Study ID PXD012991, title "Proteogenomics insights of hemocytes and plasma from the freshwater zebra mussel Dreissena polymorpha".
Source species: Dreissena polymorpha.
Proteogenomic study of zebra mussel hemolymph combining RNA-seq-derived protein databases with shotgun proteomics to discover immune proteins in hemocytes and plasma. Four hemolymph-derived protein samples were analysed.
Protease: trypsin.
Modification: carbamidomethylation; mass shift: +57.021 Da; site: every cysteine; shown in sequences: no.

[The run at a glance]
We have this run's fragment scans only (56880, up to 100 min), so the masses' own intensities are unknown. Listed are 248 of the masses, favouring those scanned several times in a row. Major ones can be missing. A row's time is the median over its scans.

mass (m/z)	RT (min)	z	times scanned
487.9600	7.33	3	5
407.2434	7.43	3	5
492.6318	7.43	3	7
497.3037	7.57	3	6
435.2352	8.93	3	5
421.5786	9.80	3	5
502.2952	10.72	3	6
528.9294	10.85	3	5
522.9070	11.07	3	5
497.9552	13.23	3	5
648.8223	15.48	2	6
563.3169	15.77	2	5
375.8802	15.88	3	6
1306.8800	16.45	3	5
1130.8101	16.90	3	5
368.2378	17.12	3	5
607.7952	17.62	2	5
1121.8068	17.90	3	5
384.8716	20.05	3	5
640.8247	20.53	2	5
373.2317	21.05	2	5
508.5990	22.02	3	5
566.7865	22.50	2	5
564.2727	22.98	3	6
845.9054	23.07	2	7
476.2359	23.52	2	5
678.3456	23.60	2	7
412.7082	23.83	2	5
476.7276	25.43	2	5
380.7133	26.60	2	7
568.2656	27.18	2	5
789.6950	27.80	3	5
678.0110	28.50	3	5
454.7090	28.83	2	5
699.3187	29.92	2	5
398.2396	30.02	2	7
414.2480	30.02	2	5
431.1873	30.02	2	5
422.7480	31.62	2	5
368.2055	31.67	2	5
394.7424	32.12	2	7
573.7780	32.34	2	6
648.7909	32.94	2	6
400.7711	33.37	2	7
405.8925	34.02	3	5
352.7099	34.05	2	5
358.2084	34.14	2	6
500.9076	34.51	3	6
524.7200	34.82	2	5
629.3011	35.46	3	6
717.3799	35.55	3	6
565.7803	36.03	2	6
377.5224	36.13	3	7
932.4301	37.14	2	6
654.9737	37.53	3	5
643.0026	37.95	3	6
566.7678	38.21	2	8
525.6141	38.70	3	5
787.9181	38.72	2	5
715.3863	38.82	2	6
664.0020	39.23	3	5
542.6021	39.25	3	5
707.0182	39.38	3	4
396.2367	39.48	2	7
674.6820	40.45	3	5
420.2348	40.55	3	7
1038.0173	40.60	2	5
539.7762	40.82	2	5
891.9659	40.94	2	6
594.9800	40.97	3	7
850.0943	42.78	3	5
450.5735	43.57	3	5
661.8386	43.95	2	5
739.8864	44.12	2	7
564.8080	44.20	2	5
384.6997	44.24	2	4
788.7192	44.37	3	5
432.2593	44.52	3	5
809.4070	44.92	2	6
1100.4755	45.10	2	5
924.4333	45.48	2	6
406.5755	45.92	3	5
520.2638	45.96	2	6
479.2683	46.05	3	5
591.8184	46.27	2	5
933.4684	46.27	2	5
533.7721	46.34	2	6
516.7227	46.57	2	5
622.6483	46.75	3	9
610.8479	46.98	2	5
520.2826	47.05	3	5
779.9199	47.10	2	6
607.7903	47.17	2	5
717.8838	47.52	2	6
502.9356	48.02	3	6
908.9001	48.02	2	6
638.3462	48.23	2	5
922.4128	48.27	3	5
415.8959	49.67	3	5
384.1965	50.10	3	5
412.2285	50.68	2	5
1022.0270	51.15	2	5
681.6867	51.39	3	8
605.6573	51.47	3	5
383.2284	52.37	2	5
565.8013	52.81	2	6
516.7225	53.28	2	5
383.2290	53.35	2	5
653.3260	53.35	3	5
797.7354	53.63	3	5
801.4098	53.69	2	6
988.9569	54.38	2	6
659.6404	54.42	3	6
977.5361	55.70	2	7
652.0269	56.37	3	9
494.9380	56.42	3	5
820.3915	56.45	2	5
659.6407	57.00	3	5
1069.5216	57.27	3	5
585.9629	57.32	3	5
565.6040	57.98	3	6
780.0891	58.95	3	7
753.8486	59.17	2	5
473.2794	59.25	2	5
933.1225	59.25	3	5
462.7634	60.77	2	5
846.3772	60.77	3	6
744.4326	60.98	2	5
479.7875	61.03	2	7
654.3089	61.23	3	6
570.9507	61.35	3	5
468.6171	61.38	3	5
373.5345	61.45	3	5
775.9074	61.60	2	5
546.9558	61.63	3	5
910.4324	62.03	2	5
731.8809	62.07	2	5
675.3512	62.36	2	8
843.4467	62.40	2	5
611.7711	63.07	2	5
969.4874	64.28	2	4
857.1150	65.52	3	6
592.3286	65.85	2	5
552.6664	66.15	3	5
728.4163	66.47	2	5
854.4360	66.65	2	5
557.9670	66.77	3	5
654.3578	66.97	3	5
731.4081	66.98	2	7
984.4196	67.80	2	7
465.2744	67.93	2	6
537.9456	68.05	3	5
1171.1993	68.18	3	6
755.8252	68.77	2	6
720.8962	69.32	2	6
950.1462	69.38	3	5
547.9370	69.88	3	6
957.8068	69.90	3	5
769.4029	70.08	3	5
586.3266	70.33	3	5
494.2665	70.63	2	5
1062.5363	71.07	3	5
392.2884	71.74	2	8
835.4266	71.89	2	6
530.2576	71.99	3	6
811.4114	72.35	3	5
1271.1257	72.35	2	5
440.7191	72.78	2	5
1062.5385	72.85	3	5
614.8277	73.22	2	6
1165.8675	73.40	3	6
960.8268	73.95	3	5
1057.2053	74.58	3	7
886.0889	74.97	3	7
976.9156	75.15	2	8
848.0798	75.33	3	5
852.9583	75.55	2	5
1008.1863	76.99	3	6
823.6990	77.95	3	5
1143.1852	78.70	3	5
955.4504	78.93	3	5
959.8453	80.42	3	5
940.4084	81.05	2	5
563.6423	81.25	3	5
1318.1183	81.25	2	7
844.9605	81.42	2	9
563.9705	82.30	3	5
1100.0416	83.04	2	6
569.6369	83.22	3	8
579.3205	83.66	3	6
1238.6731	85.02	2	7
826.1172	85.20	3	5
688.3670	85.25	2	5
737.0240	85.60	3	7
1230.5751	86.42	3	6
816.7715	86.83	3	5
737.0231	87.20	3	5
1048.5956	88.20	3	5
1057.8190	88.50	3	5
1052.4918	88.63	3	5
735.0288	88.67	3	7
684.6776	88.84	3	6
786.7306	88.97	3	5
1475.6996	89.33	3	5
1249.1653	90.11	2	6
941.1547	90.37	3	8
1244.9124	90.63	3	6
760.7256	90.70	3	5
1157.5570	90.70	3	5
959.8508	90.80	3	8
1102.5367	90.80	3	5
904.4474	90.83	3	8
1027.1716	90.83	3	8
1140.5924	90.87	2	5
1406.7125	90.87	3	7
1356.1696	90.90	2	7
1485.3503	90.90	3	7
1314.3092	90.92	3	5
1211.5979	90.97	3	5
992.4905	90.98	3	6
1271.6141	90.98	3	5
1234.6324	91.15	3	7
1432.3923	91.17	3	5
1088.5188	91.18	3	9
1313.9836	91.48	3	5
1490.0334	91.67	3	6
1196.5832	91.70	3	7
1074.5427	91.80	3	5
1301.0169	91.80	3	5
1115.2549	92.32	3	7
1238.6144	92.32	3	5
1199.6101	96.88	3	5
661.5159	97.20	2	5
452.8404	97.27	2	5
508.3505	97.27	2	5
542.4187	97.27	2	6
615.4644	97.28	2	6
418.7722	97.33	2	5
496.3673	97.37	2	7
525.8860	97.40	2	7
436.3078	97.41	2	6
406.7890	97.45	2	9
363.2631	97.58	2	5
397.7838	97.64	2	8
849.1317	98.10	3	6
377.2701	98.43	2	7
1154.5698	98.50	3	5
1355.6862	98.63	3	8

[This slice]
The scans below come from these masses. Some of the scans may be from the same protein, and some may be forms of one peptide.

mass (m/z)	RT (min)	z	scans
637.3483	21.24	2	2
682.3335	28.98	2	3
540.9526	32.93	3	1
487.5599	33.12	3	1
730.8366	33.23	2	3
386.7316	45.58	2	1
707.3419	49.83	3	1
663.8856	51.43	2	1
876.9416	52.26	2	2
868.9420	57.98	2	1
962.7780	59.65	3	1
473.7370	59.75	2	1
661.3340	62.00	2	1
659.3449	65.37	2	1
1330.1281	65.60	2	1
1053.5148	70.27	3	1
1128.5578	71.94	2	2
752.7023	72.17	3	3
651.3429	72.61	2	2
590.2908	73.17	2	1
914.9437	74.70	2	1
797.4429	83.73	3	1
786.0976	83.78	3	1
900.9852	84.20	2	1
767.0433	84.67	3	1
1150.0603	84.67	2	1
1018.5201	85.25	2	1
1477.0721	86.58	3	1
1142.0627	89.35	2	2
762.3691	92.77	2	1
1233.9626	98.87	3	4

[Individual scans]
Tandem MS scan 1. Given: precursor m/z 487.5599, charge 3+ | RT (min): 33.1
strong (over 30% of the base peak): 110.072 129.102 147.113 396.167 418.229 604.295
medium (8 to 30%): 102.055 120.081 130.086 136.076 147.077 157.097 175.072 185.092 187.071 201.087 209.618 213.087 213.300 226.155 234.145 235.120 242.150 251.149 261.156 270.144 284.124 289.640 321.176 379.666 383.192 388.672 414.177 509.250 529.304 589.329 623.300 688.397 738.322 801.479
Proposed peptide: EFHLNDTGEPSSK [0.99]
Assignments:
129.102	y1-H2O
418.229	y4
110.072	Imm-H
147.113	y1
396.167	b3-H2O
604.295	y6
234.145	y2
130.086	y1-NH3
102.055	a1
321.176	y3
209.618	y4 2+
251.149	int(HL)
284.124	int(GEP)
414.177	b3
120.081	Imm-F
509.250	b4-H2O
738.322	b6-H2O
147.077	int(SS-CO)
187.071	int(GE)
623.300	b5-H2O
185.092	int(PS)
175.072	int(SS)
157.097	int(PS-CO)

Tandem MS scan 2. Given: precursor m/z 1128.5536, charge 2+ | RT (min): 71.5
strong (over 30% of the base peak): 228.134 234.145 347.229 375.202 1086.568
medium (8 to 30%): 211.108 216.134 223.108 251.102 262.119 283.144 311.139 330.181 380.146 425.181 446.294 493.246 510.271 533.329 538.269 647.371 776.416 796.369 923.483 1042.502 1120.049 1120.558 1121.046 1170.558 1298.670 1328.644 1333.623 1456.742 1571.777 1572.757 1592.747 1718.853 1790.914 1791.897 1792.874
Proposed peptide: INFYFDKNQYFENSVISK [0.99]
Assignments:
228.134	b2
234.145	y2
375.202	b3
347.229	y3
1328.644	y11
923.483	y8
283.144	int(FY-CO)
311.139	int(FY)
1120.558	prec-NH3 2+ 13C
425.181	int(NFY)
1571.777	y13
647.371	y6
1456.742	y12
1718.853	y14
216.134	y2-H2O
510.271	a4
776.416	y7
1333.623	b10
1170.558	b9
1042.502	b8
262.119	int(NF)
796.369	b12-H2O 2+
446.294	y4
533.329	y5
211.108	b2-NH3
538.269	b4
1120.049	prec-NH3 2+

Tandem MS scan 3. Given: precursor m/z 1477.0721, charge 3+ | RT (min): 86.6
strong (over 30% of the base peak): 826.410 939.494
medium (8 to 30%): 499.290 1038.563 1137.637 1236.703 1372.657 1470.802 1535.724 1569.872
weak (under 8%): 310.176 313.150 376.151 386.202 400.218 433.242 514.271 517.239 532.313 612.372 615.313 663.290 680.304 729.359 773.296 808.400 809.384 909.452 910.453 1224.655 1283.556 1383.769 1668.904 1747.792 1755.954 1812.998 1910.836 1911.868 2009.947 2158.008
Proposed peptide: no reliable match

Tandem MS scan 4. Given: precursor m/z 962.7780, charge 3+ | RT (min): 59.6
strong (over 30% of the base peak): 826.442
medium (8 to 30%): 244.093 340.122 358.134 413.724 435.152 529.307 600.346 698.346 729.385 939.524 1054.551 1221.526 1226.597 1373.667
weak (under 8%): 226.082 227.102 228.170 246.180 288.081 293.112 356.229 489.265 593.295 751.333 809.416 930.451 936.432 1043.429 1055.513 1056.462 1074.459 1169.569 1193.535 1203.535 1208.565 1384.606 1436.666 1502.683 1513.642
Proposed peptide: ENNITKDDGSFYEFGDDIPEAPERK [0.99]
Assignments:
826.442	y7
413.724	y7 2+
600.346	y5
1226.597	y11
529.307	y4
1373.667	y12
939.524	y8
435.152	int(FGDD)
358.134	b3
340.122	b3-H2O
1221.526	b11
729.385	y6
244.093	b2
1054.551	y9
293.112	int(YE)
809.416	y7-NH3
1056.462	b10-H2O
1513.642	b13
226.082	b2-H2O
227.102	int(PE)
1208.565	y21 2+
1169.569	y10
1502.683	y13
288.081	int(DDG)
1074.459	b10
1384.606	b12
1203.535	b11-H2O
Another precursor seems to contribute: VKQQVISEIKGNQQLEQDLDTMDVK (3+), giving b2 228.170, y2 246.180, b3 356.229, y5 593.295, y8 936.432, y10 1193.535

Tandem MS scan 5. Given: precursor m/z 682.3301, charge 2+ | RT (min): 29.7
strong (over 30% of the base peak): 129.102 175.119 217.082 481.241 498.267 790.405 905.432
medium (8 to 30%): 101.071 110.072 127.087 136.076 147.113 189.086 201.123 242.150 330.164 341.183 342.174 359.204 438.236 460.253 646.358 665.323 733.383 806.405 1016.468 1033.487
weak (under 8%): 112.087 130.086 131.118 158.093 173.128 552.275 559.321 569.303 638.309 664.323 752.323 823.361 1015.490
Proposed peptide: TDLQDGSSVTPSR isolated at M+1 [0.99]
Assignments:
175.119	y1
905.432	y9
790.405	y8
217.082	b2
359.204	y3
1033.487	y10
460.253	y4
101.071	Imm-Q
646.358	y6
1016.468	y10-NH3
242.150	int(LQ)
342.174	y3-NH3
733.383	y7
201.123	int(VT)
189.086	a2
330.164	b3
173.128	int(VT-CO)
112.087	Imm-R-NH3
559.321	y5
158.093	y1-NH3

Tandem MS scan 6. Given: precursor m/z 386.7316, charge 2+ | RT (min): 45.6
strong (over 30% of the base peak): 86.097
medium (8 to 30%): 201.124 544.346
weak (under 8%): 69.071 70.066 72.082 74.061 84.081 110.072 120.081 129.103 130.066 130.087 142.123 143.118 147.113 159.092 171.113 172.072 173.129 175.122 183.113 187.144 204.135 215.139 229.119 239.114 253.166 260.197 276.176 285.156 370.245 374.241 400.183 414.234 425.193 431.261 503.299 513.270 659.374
Proposed peptide: IDIGNIK [0.98]
Assignments:
86.097	Imm-L/I
201.124	a2
544.346	y5
431.261	y4
129.103	y1-H2O
229.119	b2
285.156	int(IGN)
143.118	int(IG-CO)
659.374	y6
84.081	Imm-K-NH3
147.113	y1
130.087	y1-NH3
260.197	y2
400.183	int(DIGN)
171.113	int(IG)
374.241	y3
414.234	y4-NH3
172.072	int(GN)
513.270	b5

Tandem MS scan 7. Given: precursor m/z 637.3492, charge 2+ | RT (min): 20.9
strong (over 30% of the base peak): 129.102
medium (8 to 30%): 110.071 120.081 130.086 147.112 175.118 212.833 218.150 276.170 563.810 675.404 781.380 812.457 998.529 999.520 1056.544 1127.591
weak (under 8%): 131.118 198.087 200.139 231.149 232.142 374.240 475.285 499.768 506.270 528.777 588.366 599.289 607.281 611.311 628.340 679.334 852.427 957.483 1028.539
Proposed peptide: FKGEHSLTGVAK [0.99]
Assignments:
129.102	y1-H2O
998.529	y10
218.150	y2
147.112	y1
130.086	y1-NH3
120.081	Imm-F
563.810	y11 2+
675.404	y7
110.071	Imm-H
1056.544	b10
812.457	y8
276.170	b2
1127.591	b11
628.340	prec-H2O 2+
599.289	b5
200.139	y2-H2O
499.768	y10 2+
475.285	y5
374.240	y4
957.483	b9
528.777	b10 2+
588.366	y6

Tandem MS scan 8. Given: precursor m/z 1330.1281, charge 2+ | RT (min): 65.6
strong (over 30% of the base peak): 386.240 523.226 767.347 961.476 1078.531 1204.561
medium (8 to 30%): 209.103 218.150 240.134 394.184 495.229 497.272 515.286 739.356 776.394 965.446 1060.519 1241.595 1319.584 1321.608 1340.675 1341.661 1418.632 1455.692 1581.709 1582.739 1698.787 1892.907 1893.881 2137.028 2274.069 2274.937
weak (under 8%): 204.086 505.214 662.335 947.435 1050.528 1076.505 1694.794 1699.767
Proposed peptide: HAGQEPFPTIYVDGADGQNFEPAAK [0.99]
Assignments:
386.240	y4
523.226	b5
767.347	b7
1204.561	y12
1078.531	b10
961.476	y9
1892.907	y18
209.103	b2
1455.692	b13
2137.028	y20
1581.709	y15
1319.584	y13
394.184	b4
1241.595	b11
1698.787	b16
739.356	a7
1340.675	b12
218.150	y2
240.134	int(PAA)
776.394	y7
965.446	b9
515.286	y5
495.229	a5
1321.608	prec-NH3 2+
1060.519	b10-H2O
497.272	y5-H2O
1076.505	y10
505.214	b5-H2O
947.435	b9-H2O
1694.794	y16

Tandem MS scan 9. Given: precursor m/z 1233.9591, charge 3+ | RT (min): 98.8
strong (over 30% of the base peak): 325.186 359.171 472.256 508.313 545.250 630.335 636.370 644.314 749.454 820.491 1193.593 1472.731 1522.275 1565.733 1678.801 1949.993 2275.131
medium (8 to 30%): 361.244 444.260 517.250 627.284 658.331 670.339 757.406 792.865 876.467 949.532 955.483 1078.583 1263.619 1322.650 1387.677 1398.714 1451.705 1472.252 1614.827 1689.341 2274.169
Proposed peptide: IPNFWVTAFVNHPQVSALLNEEDEEALQFLTK [0.99]
Assignments:
359.171	int(PNF)
325.186	b3
545.250	int(PNFW)
636.370	y5
644.314	int(PNFWV)
1565.733	y13
508.313	y4
820.491	y7
630.335	a5
1678.801	y14
472.256	b4
1193.593	y10
1949.993	y17
749.454	y6
1078.583	y9
444.260	a4
361.244	y3
2274.169	y20
1472.252	y26 2+
658.331	b5
949.532	y8
1614.827	y28 2+
1322.650	y11
1451.705	y12
757.406	b6

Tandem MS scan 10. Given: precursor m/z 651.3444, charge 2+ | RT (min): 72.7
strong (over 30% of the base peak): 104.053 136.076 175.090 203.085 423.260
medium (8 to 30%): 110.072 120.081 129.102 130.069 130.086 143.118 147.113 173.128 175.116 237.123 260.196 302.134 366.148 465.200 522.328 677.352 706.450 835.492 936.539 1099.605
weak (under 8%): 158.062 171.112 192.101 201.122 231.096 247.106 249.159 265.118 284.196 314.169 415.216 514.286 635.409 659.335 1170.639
Proposed peptide: MAYTEALVYLK [0.99]
Assignments:
136.076	Imm-Y
175.090	a2
203.085	b2
104.053	Imm-M
423.260	y3
936.539	y8
129.102	y1-H2O
147.113	y1
706.450	y6
835.492	y7
522.328	y4
1099.605	y9
260.196	y2
130.086	y1-NH3
237.123	int(YT-CO)
366.148	b3
302.134	int(TEA)
465.200	int(AYTE)
265.118	int(YT)
635.409	y5
1170.639	y10
247.106	int(YT-H2O)
284.196	int(ALV)
231.096	int(TE)
314.169	int(EAL)
415.216	int(TEAL)

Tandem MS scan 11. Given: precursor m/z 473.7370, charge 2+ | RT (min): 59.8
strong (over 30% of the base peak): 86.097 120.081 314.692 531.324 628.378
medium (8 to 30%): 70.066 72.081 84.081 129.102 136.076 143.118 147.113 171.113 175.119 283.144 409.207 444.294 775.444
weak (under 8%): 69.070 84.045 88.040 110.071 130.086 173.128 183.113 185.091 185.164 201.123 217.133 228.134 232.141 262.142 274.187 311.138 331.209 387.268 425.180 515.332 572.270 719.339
Compared with scan 2, the neutral mass is about 1309.63 Da lighter. Shared peaks include that scan's b2. Shifted by that mass: scan 2's y12 to 147.113 (y1 here), y13 to 262.142 (y2 here).
Proposed peptide: INFYFDK [0.99]
Assignments:
86.097	Imm-L/I
120.081	Imm-F
84.081	Imm-K-NH3
129.102	y1-H2O
136.076	Imm-Y
147.113	y1
409.207	y3
262.142	y2
572.270	y4
228.134	b2
88.040	Imm-D
130.086	y1-NH3
425.180	int(NFY)
719.339	y5

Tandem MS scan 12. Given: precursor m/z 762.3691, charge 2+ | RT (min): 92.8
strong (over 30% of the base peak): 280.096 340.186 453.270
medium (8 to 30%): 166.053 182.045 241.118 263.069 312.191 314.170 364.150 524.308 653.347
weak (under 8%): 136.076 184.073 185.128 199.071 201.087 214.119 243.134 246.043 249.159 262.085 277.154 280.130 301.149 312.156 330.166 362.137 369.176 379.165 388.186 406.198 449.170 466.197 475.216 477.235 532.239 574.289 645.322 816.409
Proposed peptide: unknown

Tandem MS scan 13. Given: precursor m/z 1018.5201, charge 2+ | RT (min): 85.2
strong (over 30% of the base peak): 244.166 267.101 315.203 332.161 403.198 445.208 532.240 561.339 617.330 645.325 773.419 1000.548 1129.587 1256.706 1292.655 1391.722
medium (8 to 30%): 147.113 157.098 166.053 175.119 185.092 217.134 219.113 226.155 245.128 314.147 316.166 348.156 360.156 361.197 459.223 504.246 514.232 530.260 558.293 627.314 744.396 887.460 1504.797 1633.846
Proposed peptide: SPFAEIVYELNPDFVAPK [0.99]
Assignments:
532.240	b5
1292.655	y11
773.419	y7
1391.722	y12
244.166	y2
332.161	b3
645.325	b6
403.198	b4
445.208	int(PFAE)
315.203	y3
617.330	a6
1129.587	y10
561.339	y5
1000.548	y9
185.092	b2
887.460	y8
245.128	int(PF)
1504.797	y13
314.147	b3-H2O
316.166	int(PFA)
514.232	b5-H2O
558.293	int(PFAEI)
217.134	int(PF-CO)
530.260	int(PDFVA)
744.396	b7
157.098	a2
627.314	b6-H2O
348.156	int(FAE)
360.156	int(PDF)
504.246	a5
459.223	int(PDFV)
147.113	y1
226.155	y2-H2O
219.113	int(FA)
1633.846	y14

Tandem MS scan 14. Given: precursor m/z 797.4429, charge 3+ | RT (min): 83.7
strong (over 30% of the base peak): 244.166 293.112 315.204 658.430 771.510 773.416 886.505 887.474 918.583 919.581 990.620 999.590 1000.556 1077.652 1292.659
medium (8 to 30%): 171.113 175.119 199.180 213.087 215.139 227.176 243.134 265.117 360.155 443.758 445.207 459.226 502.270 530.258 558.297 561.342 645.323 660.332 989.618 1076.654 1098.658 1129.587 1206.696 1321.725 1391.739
Relative to scan 13, the neutral mass is about 354.28 Da heavier. Shared peaks include that scan's y3, y5, y7, y8, y9, y10, y11 and y12. Moved by the same mass: scan 13's b5 to 886.505 (b8 here), b6 to 999.590 (b9 here), b7 to 1098.658 (b10 here).
Proposed peptide: ILKSPFAEIVYELNPDFVAPK [0.90]
Assignments:
773.416	y7
886.505	b8
887.474	y8
244.166	y2
1000.556	y9
315.204	y3
999.590	b9
1292.659	y11
293.112	int(YE)
360.155	int(PDF)
1098.658	b10
1129.587	y10
199.180	a2
215.139	int(EI-CO)
561.342	y5
445.207	int(PFAE)
243.134	int(EI)
213.087	int(PD)
558.297	int(PFAEI)
459.226	int(PDFV)
265.117	int(YE-CO)
443.758	b8 2+
227.176	b2
1391.739	y12
Another precursor seems to contribute: LGTDESAFLSVLAIR (2+), giving b2 171.113, y1 175.119, y6 658.430, y7 771.510, y8 918.583, y9 989.618, y10 1076.654

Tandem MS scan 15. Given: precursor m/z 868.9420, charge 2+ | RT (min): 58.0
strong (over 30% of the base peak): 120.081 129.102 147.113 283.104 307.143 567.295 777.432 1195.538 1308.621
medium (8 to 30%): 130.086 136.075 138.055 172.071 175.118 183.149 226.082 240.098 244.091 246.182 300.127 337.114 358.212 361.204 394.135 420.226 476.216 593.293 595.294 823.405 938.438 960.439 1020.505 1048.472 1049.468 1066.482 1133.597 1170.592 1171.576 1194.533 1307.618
Proposed peptide: KMTDQINEPIFLCK [0.99]
Assignments:
129.102	y1-H2O
307.143	y2
777.432	y6
147.113	y1
567.295	y4
120.081	Imm-F
1170.592	b10
960.439	b8
130.086	y1-NH3
1020.505	y8
420.226	y3
1133.597	y9
476.216	b4
358.212	int(PIF)

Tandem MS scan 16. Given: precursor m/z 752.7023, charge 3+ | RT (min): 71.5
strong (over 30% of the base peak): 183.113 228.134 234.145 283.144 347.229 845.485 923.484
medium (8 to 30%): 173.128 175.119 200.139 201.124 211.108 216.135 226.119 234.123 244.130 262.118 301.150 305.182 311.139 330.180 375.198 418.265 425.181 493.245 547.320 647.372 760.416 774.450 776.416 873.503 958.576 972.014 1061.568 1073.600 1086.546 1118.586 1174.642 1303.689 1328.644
The same neutral mass as scan 2, at another charge and at about the same time. The peaks in common include scan 2's b2, y2, y3, y6, y7, y8 and y11.
Proposed peptide: INFYFDKNQYFENSVISK [0.99]
Assignments:
228.134	b2
234.145	y2
923.484	y8
283.144	int(FY-CO)
347.229	y3
776.416	y7
211.108	b2-NH3
311.139	int(FY)
1086.546	y9
647.372	y6
200.139	a2
234.123	int(NF-CO)
425.181	int(NFY)
1328.644	y11
216.135	y2-H2O
262.118	int(NF)
244.130	int(DK)
301.150	int(NSV)
Another precursor seems to contribute: VTETDIANLTASIR (2+), giving y1 175.119, b2 201.124, y5 547.320, y7 774.450, y8 845.485, y10 1073.600, y11 1174.642, y12 1303.689

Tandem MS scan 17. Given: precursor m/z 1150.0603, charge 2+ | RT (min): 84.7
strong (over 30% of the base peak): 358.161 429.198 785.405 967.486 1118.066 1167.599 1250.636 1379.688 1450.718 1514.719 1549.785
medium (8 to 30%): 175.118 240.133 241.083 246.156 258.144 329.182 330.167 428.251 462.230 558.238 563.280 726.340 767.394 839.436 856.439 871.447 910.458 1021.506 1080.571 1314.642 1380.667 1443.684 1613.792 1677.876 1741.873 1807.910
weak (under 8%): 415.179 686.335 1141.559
Proposed peptide: [+42.0106]-TDVAEKVAEM[+15.9949]SLGALYTSEAR [0.99]
Assignments:
358.161	b3
429.198	b4
1450.718	y14-CH4SO
1514.719	y14
785.405	b7
967.486	y9
1549.785	y15-CH4SO
1167.599	y11
1250.636	y12-CH4SO
1379.688	y13-CH4SO
1118.066	prec-CH4SO 2+
330.167	a3
1613.792	y15
839.436	y7
726.340	y6
246.156	y2
558.238	b5
240.133	int(EK-H2O)
1443.684	y13
767.394	b7-H2O
1080.571	y10
175.118	y1
563.280	y5
1314.642	y12
241.083	b2-H2O
856.439	b8
871.447	y16 2+
462.230	y4
910.458	y8
1677.876	y16-CH4SO
329.182	int(AEK)
258.144	int(EK)
428.251	int(VAEK)
1741.873	y16
686.335	b6
1141.559	prec-NH3 2+

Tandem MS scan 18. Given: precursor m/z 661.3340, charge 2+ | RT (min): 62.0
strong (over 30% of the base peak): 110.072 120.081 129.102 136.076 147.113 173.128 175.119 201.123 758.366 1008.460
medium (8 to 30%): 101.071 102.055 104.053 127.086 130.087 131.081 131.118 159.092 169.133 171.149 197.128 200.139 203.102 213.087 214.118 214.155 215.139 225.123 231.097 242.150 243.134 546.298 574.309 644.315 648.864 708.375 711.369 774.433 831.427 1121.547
Proposed peptide: SLISYPDIEER [0.99]
Assignments:
175.119	y1
758.366	y6
136.076	Imm-Y
201.123	b2
173.128	a2
1008.460	y8
102.055	Imm-E
1121.547	y9

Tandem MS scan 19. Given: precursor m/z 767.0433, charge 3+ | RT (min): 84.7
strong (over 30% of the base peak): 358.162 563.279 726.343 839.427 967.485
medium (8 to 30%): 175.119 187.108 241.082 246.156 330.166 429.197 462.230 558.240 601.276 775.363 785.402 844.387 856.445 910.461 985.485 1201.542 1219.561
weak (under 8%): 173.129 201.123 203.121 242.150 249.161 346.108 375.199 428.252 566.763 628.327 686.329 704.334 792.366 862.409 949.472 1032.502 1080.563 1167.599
Same neutral mass as scan 17, in a different charge state and at about the same time. The peaks in common include that scan's y4, y5, y6, y7, y8, y9, y10 and y11.
Proposed peptide: [+42.0106]-TDVAEKVAEM[+15.9949]SLGALYTSEAR [0.99]
Assignments:
967.485	y9
726.343	y6
358.162	b3
839.427	y7
563.279	y5
429.197	b4
246.156	y2
330.166	a3
241.082	b2-H2O
910.461	y8
175.119	y1
785.402	b7
462.230	y4
1201.542	b11-H2O
856.445	b8
985.485	b9
1219.561	b11
558.240	b5
601.276	b11-H2O 2+
1080.563	y10
1167.599	y11
173.129	int(SL-CO)
242.150	int(LGA)
566.763	b10 2+
686.329	b6
428.252	int(VAEK)
201.123	int(SL)
949.472	y9-H2O
375.199	y3

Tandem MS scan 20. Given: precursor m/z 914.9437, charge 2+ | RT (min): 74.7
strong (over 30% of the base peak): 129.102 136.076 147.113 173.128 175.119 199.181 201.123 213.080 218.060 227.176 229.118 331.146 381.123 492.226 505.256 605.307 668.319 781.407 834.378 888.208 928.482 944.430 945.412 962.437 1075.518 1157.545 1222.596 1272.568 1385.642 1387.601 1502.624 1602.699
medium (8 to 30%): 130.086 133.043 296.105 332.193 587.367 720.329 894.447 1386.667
Proposed peptide: LLGCYFLQNDLCNAK [0.99]
Assignments:
229.118	int(DL)
1075.518	y9
129.102	y1-H2O
201.123	y2-NH3
1222.596	y10
136.076	Imm-Y
199.181	a2
834.378	y7
962.437	y8
227.176	b2
945.412	y8-NH3
218.060	int(GC)
492.226	y4
605.307	y5
147.113	y1
1602.699	y13
381.123	int(GCY)
1385.642	y11
944.430	y8-H2O
331.146	int(LGC)
332.193	y3
133.043	Imm-C(cam)
720.329	y6
130.086	y1-NH3

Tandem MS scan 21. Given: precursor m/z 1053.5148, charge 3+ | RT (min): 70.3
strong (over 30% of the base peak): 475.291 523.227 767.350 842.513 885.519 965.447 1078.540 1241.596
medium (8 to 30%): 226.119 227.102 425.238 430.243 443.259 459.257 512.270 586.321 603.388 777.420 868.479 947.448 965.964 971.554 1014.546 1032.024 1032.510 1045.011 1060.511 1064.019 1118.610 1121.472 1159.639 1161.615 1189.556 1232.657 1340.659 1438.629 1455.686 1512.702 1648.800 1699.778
Proposed peptide: HAGQEPFPTIYVDGADGQNFEPAAK[+43.0058]SQLK [0.35] / anything else [0.65]
Assignments:
885.519	y8
1078.540	b10
767.350	b7
475.291	y4
1241.596	b11
523.227	b5
965.447	b9
1340.659	b12
1014.546	y9
1455.686	b13
947.448	b9-H2O
1161.615	y10
443.259	y8 2+
1060.511	b10-H2O
459.257	int(FPTI)
868.479	y8-NH3
227.102	int(EP)
1512.702	b14

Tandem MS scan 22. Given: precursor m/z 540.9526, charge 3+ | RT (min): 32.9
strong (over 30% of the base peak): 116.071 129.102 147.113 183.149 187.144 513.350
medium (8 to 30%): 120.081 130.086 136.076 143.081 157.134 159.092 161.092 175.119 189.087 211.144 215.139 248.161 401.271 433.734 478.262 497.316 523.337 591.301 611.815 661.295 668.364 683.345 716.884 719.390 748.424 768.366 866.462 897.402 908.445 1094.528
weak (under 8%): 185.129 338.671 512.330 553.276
Proposed peptide: STPIKWCSGKDLTK [0.99]
Assignments:
129.102	y1-H2O
116.071	y2-NH3 2+
147.113	y1
611.815	y10 2+
161.092	a2
1094.528	y9
130.086	y1-NH3
189.087	b2
478.262	y12 3+
716.884	y12 2+
908.445	y8
668.364	y11 2+
748.424	y7
159.092	Imm-W
248.161	y2

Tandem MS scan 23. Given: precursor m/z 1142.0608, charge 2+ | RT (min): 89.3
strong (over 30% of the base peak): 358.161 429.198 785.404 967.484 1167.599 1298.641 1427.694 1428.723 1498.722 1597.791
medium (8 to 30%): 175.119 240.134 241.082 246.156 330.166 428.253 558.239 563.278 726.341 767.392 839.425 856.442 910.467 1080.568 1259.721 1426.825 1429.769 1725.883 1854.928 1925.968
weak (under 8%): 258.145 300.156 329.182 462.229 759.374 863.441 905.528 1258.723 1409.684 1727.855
Compared with scan 17, the neutral mass is about 16.00 Da lighter. Shared peaks include that scan's y4, y5, y6, y7, y8, y9, y10 and y11. Shifted by that mass: scan 17's y12 to 1298.641, y13 to 1427.694, y14 to 1498.722, y15 to 1597.791, y16 to 1725.883.
Proposed peptide: [+42.0106]-TDVAEKVAEMSLGALYTSEAR [0.99]
Assignments:
1498.722	y14
358.161	b3
429.198	b4
1597.791	y15
1427.694	y13
967.484	y9
1167.599	y11
1298.641	y12
785.404	b7
330.166	a3
558.239	b5
1080.568	y10
240.134	int(EK-H2O)
1725.883	y16
767.392	b7-H2O
726.341	y6
246.156	y2
563.278	y5
1854.928	y17
241.082	b2-H2O
910.467	y8
175.119	y1
839.425	y7
856.442	b8
1925.968	y18
428.253	int(VAEK)
329.182	int(AEK)
863.441	y16 2+
258.145	int(EK)
462.229	y4
1409.684	y13-H2O
300.156	int(VAE)

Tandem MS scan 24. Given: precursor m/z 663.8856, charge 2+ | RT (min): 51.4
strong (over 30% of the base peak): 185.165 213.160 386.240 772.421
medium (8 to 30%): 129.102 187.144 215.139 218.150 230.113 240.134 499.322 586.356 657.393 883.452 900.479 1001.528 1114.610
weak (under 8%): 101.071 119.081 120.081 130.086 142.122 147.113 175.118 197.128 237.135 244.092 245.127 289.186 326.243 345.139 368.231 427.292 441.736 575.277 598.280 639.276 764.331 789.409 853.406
Proposed peptide: IVLTQDASLPAAK [0.99]
Assignments:
386.240	y4
185.165	a2
213.160	b2
772.421	y8
1001.528	y10
1114.610	y11
657.393	y7
900.479	y9
215.139	int(LT)
586.356	y6
187.144	int(LT-CO)
218.150	y2
883.452	y9-NH3
129.102	y1-H2O
499.322	y5
240.134	int(PAA)
230.113	int(TQ)
326.243	b3
147.113	y1
441.736	y9-H2O 2+
345.139	int(TQD)
368.231	y4-H2O
101.071	Imm-Q
289.186	y3
427.292	b4
130.086	y1-NH3
244.092	int(QD)
197.128	int(LT-H2O)

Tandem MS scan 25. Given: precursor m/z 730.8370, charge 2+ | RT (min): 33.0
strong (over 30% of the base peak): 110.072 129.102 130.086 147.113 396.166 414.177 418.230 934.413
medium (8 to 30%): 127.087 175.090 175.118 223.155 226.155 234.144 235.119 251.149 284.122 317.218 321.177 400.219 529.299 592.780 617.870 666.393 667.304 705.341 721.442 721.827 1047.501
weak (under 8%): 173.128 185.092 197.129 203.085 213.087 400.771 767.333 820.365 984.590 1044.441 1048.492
The same neutral mass as scan 1, in a different charge state and at about the same time. Recurring here: that scan's b3, y1, y2, y3 and y4.
Proposed peptide: EFHLNDTGEPSSK [0.99]
Assignments:
129.102	y1-H2O
418.230	y4
110.072	Imm-H
414.177	b3
147.113	y1
396.166	b3-H2O
934.413	y9
130.086	y1-NH3
251.149	int(HL)
1047.501	y10
592.780	y11 2+
234.144	y2
223.155	int(HL-CO)
284.122	int(GEP)
400.219	y4-H2O
705.341	y7
721.827	prec-H2O 2+
321.177	y3
820.365	y8
185.092	int(PS)

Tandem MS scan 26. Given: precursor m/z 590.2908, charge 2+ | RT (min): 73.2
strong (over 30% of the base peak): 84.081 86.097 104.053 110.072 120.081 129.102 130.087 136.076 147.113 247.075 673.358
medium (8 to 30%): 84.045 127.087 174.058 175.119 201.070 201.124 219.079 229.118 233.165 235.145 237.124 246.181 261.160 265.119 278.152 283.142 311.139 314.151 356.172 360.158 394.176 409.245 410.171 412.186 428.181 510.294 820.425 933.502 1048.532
Proposed peptide: MDLFYTYVK [0.99]
Assignments:
86.097	Imm-L/I
120.081	Imm-F
104.053	Imm-M
247.075	b2
129.102	y1-H2O
136.076	Imm-Y
84.081	Imm-K-NH3
147.113	y1
673.358	y5
130.087	y1-NH3
820.425	y6
219.079	a2
510.294	y4
246.181	y2
265.119	int(YT)
409.245	y3
394.176	int(FYT-H2O)
233.165	int(LF-CO)
1048.532	y8
410.171	int(YTY-H2O)
201.124	int(DL-CO)
283.142	int(FY-CO)
360.158	b3
412.186	int(FYT)
933.502	y7
311.139	int(FY)
261.160	int(LF)
428.181	int(YTY)
229.118	int(DL)
237.124	int(YT-CO)

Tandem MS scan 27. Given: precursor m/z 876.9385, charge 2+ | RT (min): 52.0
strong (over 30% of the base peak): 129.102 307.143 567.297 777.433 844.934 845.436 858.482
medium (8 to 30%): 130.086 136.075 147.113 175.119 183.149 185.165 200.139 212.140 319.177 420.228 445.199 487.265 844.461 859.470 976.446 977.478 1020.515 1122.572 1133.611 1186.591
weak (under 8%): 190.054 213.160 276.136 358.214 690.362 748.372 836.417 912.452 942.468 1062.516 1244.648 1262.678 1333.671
Relative to scan 15, the neutral mass is about 15.99 Da heavier. The peaks in common include scan 15's y1, y2, y3, y4, y6, y8 and y9. Shifted by that mass: that scan's b8 to 976.446, b10 to 1186.591.
Proposed peptide: KM[+15.9949]TDQINEPIFLCK [0.99]
Assignments:
129.102	y1-H2O
307.143	y2
777.433	y6
845.436	prec-CH4SO 2+ 13C
844.934	prec-CH4SO 2+
567.297	y4
1020.515	y8
147.113	y1
420.228	y3
212.140	b2-CH4SO
1133.611	y9
1186.591	b10
976.446	b8
130.086	y1-NH3
1333.671	b11
358.214	int(PIF)
1244.648	y10-NH3
276.136	b2

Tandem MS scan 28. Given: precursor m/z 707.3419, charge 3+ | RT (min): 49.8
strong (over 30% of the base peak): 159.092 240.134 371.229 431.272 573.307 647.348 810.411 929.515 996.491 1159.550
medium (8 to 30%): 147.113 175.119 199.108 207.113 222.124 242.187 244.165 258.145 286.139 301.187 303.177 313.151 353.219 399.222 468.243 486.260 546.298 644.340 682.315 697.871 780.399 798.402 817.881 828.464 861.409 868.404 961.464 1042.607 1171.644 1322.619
Proposed peptide: EKIDPTNYYWYTDQRK [0.99]
Assignments:
810.411	y6
431.272	y3
996.491	y7
159.092	Imm-W
240.134	b2-H2O
371.229	b3
647.348	y5
1159.550	y8
817.881	y12 2+
242.187	int(KI)
353.219	b3-H2O
468.243	b4-H2O
798.402	b7
1322.619	y9
961.464	b8
258.145	b2
546.298	y4
147.113	y1
313.151	int(PTN)
199.108	int(PT)
486.260	b4

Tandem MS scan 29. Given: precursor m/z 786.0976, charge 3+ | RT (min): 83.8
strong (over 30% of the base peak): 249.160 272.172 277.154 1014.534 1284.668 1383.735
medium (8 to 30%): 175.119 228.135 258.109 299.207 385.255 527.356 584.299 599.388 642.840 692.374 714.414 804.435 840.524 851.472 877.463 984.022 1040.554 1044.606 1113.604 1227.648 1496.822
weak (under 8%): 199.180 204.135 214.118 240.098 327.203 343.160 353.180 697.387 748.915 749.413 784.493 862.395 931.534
Proposed peptide: YLLGGVEQLVGNVYHDTLIPR [0.99]
Assignments:
249.160	a2
1284.668	y11
277.154	b2
1014.534	y8
272.172	y2
1383.735	y12
599.388	y5
851.472	y7
714.414	y6
1496.822	y13
692.374	y12 2+
642.840	y11 2+
1227.648	y10
1113.604	y9
804.435	y14-NH3 2+
258.109	int(EQ)
175.119	y1
228.135	int(LGG)
877.463	y15 2+
385.255	y3
984.022	y18 2+
1040.554	y19 2+
240.098	int(EQ-H2O)
749.413	y13 2+ 13C
748.915	y13 2+
214.118	int(NV)
343.160	int(GGVE)
327.203	int(LGGV)
697.387	y6-NH3
Another precursor seems to contribute: SALASVIM[+15.9949]GLSPILGK (2+), giving y2 204.135, y5 527.356, y8 784.493, y9 931.534, y10 1044.606

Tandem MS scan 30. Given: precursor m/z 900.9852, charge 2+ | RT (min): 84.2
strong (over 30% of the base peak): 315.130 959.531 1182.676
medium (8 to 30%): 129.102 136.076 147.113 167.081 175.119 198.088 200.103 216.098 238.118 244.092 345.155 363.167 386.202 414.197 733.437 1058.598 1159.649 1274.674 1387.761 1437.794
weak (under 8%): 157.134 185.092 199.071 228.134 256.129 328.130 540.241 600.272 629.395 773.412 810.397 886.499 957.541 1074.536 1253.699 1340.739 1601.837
Proposed peptide: unknown

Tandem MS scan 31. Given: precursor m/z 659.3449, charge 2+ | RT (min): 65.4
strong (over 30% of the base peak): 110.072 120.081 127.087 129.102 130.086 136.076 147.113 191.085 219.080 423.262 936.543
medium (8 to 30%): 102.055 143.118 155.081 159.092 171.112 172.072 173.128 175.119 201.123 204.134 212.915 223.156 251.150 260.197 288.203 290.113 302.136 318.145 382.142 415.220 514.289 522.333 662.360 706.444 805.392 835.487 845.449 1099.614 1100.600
Relative to scan 10, the neutral mass is about 16.00 Da heavier. Recurring here: scan 10's y1, y2, y3, y4, y6, y7, y8 and y9. Shifted by that mass: that scan's b2 to 219.080, b3 to 382.142.
Proposed peptide: M[+15.9949]AYTEALVYLK [0.99]
Assignments:
136.076	Imm-Y
191.085	a2
129.102	y1-H2O
219.080	b2
147.113	y1
423.262	y3
936.543	y8
130.086	y1-NH3
382.142	b3
260.197	y2
318.145	b3-CH4SO
1099.614	y9
302.136	int(TEA)
522.333	y4
155.081	b2-CH4SO
835.487	y7
415.220	int(TEAL)
706.444	y6
102.055	Imm-E

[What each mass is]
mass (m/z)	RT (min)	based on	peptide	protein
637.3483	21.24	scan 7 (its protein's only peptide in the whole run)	FKGEHSLTGVAK	Uncharacterized protein (A0A9D4KUN3) (rests on one peptide)
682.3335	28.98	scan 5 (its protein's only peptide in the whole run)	TDLQDGSSVTPSR isolated at M+1	Damage-specific DNA-binding protein 1 (A0A9D4MVE6) (rests on one peptide)
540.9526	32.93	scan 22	STPIKWCSGKDLTK	SET protein (A0A9D4FEH6)
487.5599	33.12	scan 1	EFHLNDTGEPSSK	SET protein (A0A9D4FEH6)
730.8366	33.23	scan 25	EFHLNDTGEPSSK	SET protein (A0A9D4FEH6)
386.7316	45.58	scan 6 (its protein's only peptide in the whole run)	IDIGNIK	Fibrinogen C-terminal domain-containing protein (A0A9D4QXT2) (rests on one peptide)
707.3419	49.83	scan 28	EKIDPTNYYWYTDQRK	Asparagine--tRNA ligase, cytoplasmic (A0A9D4QSH3)
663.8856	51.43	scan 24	IVLTQDASLPAAK	Asparagine--tRNA ligase, cytoplasmic (A0A9D4QSH3)
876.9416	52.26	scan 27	KM[+15.9949]TDQINEPIFLCK	Asparagine--tRNA ligase, cytoplasmic (A0A9D4QSH3)
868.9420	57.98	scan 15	KMTDQINEPIFLCK	Asparagine--tRNA ligase, cytoplasmic (A0A9D4QSH3)
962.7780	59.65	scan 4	ENNITKDDGSFYEFGDDIPEAPERK	Asparagine--tRNA ligase, cytoplasmic (A0A9D4QSH3)
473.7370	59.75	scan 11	INFYFDK	SET protein (A0A9D4FEH6)
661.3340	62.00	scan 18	SLISYPDIEER	Chitin-binding type-2 domain-containing protein (A0A9D4CE42)
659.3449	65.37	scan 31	M[+15.9949]AYTEALVYLK	Asparagine--tRNA ligase, cytoplasmic (A0A9D4QSH3)
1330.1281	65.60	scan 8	HAGQEPFPTIYVDGADGQNFEPAAK	Asparagine--tRNA ligase, cytoplasmic (A0A9D4QSH3)
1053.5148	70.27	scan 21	HAGQEPFPTIYVDGADGQNFEPAAK[+43.0058]SQLK (only a guess)	Asparagine--tRNA ligase, cytoplasmic (A0A9D4QSH3), if the peptide is right
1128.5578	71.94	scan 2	INFYFDKNQYFENSVISK	SET protein (A0A9D4FEH6)
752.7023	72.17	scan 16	INFYFDKNQYFENSVISK	SET protein (A0A9D4FEH6)
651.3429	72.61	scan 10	MAYTEALVYLK	Asparagine--tRNA ligase, cytoplasmic (A0A9D4QSH3)
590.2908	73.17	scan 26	MDLFYTYVK	Eukaryotic translation initiation factor 5 (A0A9D4L8E5)
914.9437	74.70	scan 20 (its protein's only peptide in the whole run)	LLGCYFLQNDLCNAK	CSN8/PSMD8/EIF3K domain-containing protein (A0A9D4DRG1) (rests on one peptide)
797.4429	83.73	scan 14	ILKSPFAEIVYELNPDFVAPK	Asparagine--tRNA ligase, cytoplasmic (A0A9D4QSH3)
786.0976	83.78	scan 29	YLLGGVEQLVGNVYHDTLIPR	Eukaryotic translation initiation factor 5 (A0A9D4L8E5)
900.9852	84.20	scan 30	not assigned	-
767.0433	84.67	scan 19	[+42.0106]-TDVAEKVAEM[+15.9949]SLGALYTSEAR	Asparagine--tRNA ligase, cytoplasmic (A0A9D4QSH3)
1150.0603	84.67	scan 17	[+42.0106]-TDVAEKVAEM[+15.9949]SLGALYTSEAR	Asparagine--tRNA ligase, cytoplasmic (A0A9D4QSH3)
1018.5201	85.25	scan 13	SPFAEIVYELNPDFVAPK	Asparagine--tRNA ligase, cytoplasmic (A0A9D4QSH3)
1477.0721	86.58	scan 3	not assigned	-
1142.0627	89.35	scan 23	[+42.0106]-TDVAEKVAEMSLGALYTSEAR	Asparagine--tRNA ligase, cytoplasmic (A0A9D4QSH3)
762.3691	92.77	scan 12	not assigned	-
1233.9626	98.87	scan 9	IPNFWVTAFVNHPQVSALLNEEDEEALQFLTK	SET protein (A0A9D4FEH6)

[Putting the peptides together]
- Scans 1, 2, 9, 11, 16, 22 and 25: 5 peptides of SET protein (DPMN_149812, A0A9D4FEH6). These scans cover residues 53-84 and 99-143 of its 312 residues.
- Scans 4, 8, 10, 13, 14, 15, 17, 19, 23, 24, 27, 28 and 31: 9 peptides of Asparagine--tRNA ligase, cytoplasmic (DPMN_115453, A0A9D4QSH3). These scans cover residues 2-22, 45-69, 110-122, 374-394, 400-448 and 501-516 of its 557 residues. Scan 21 may belong here too.
- Scans 26 and 29: 2 peptides of Eukaryotic translation initiation factor 5 (DPMN_096265, A0A9D4L8E5). These scans cover residues 256-264 and 329-349 of its 464 residues.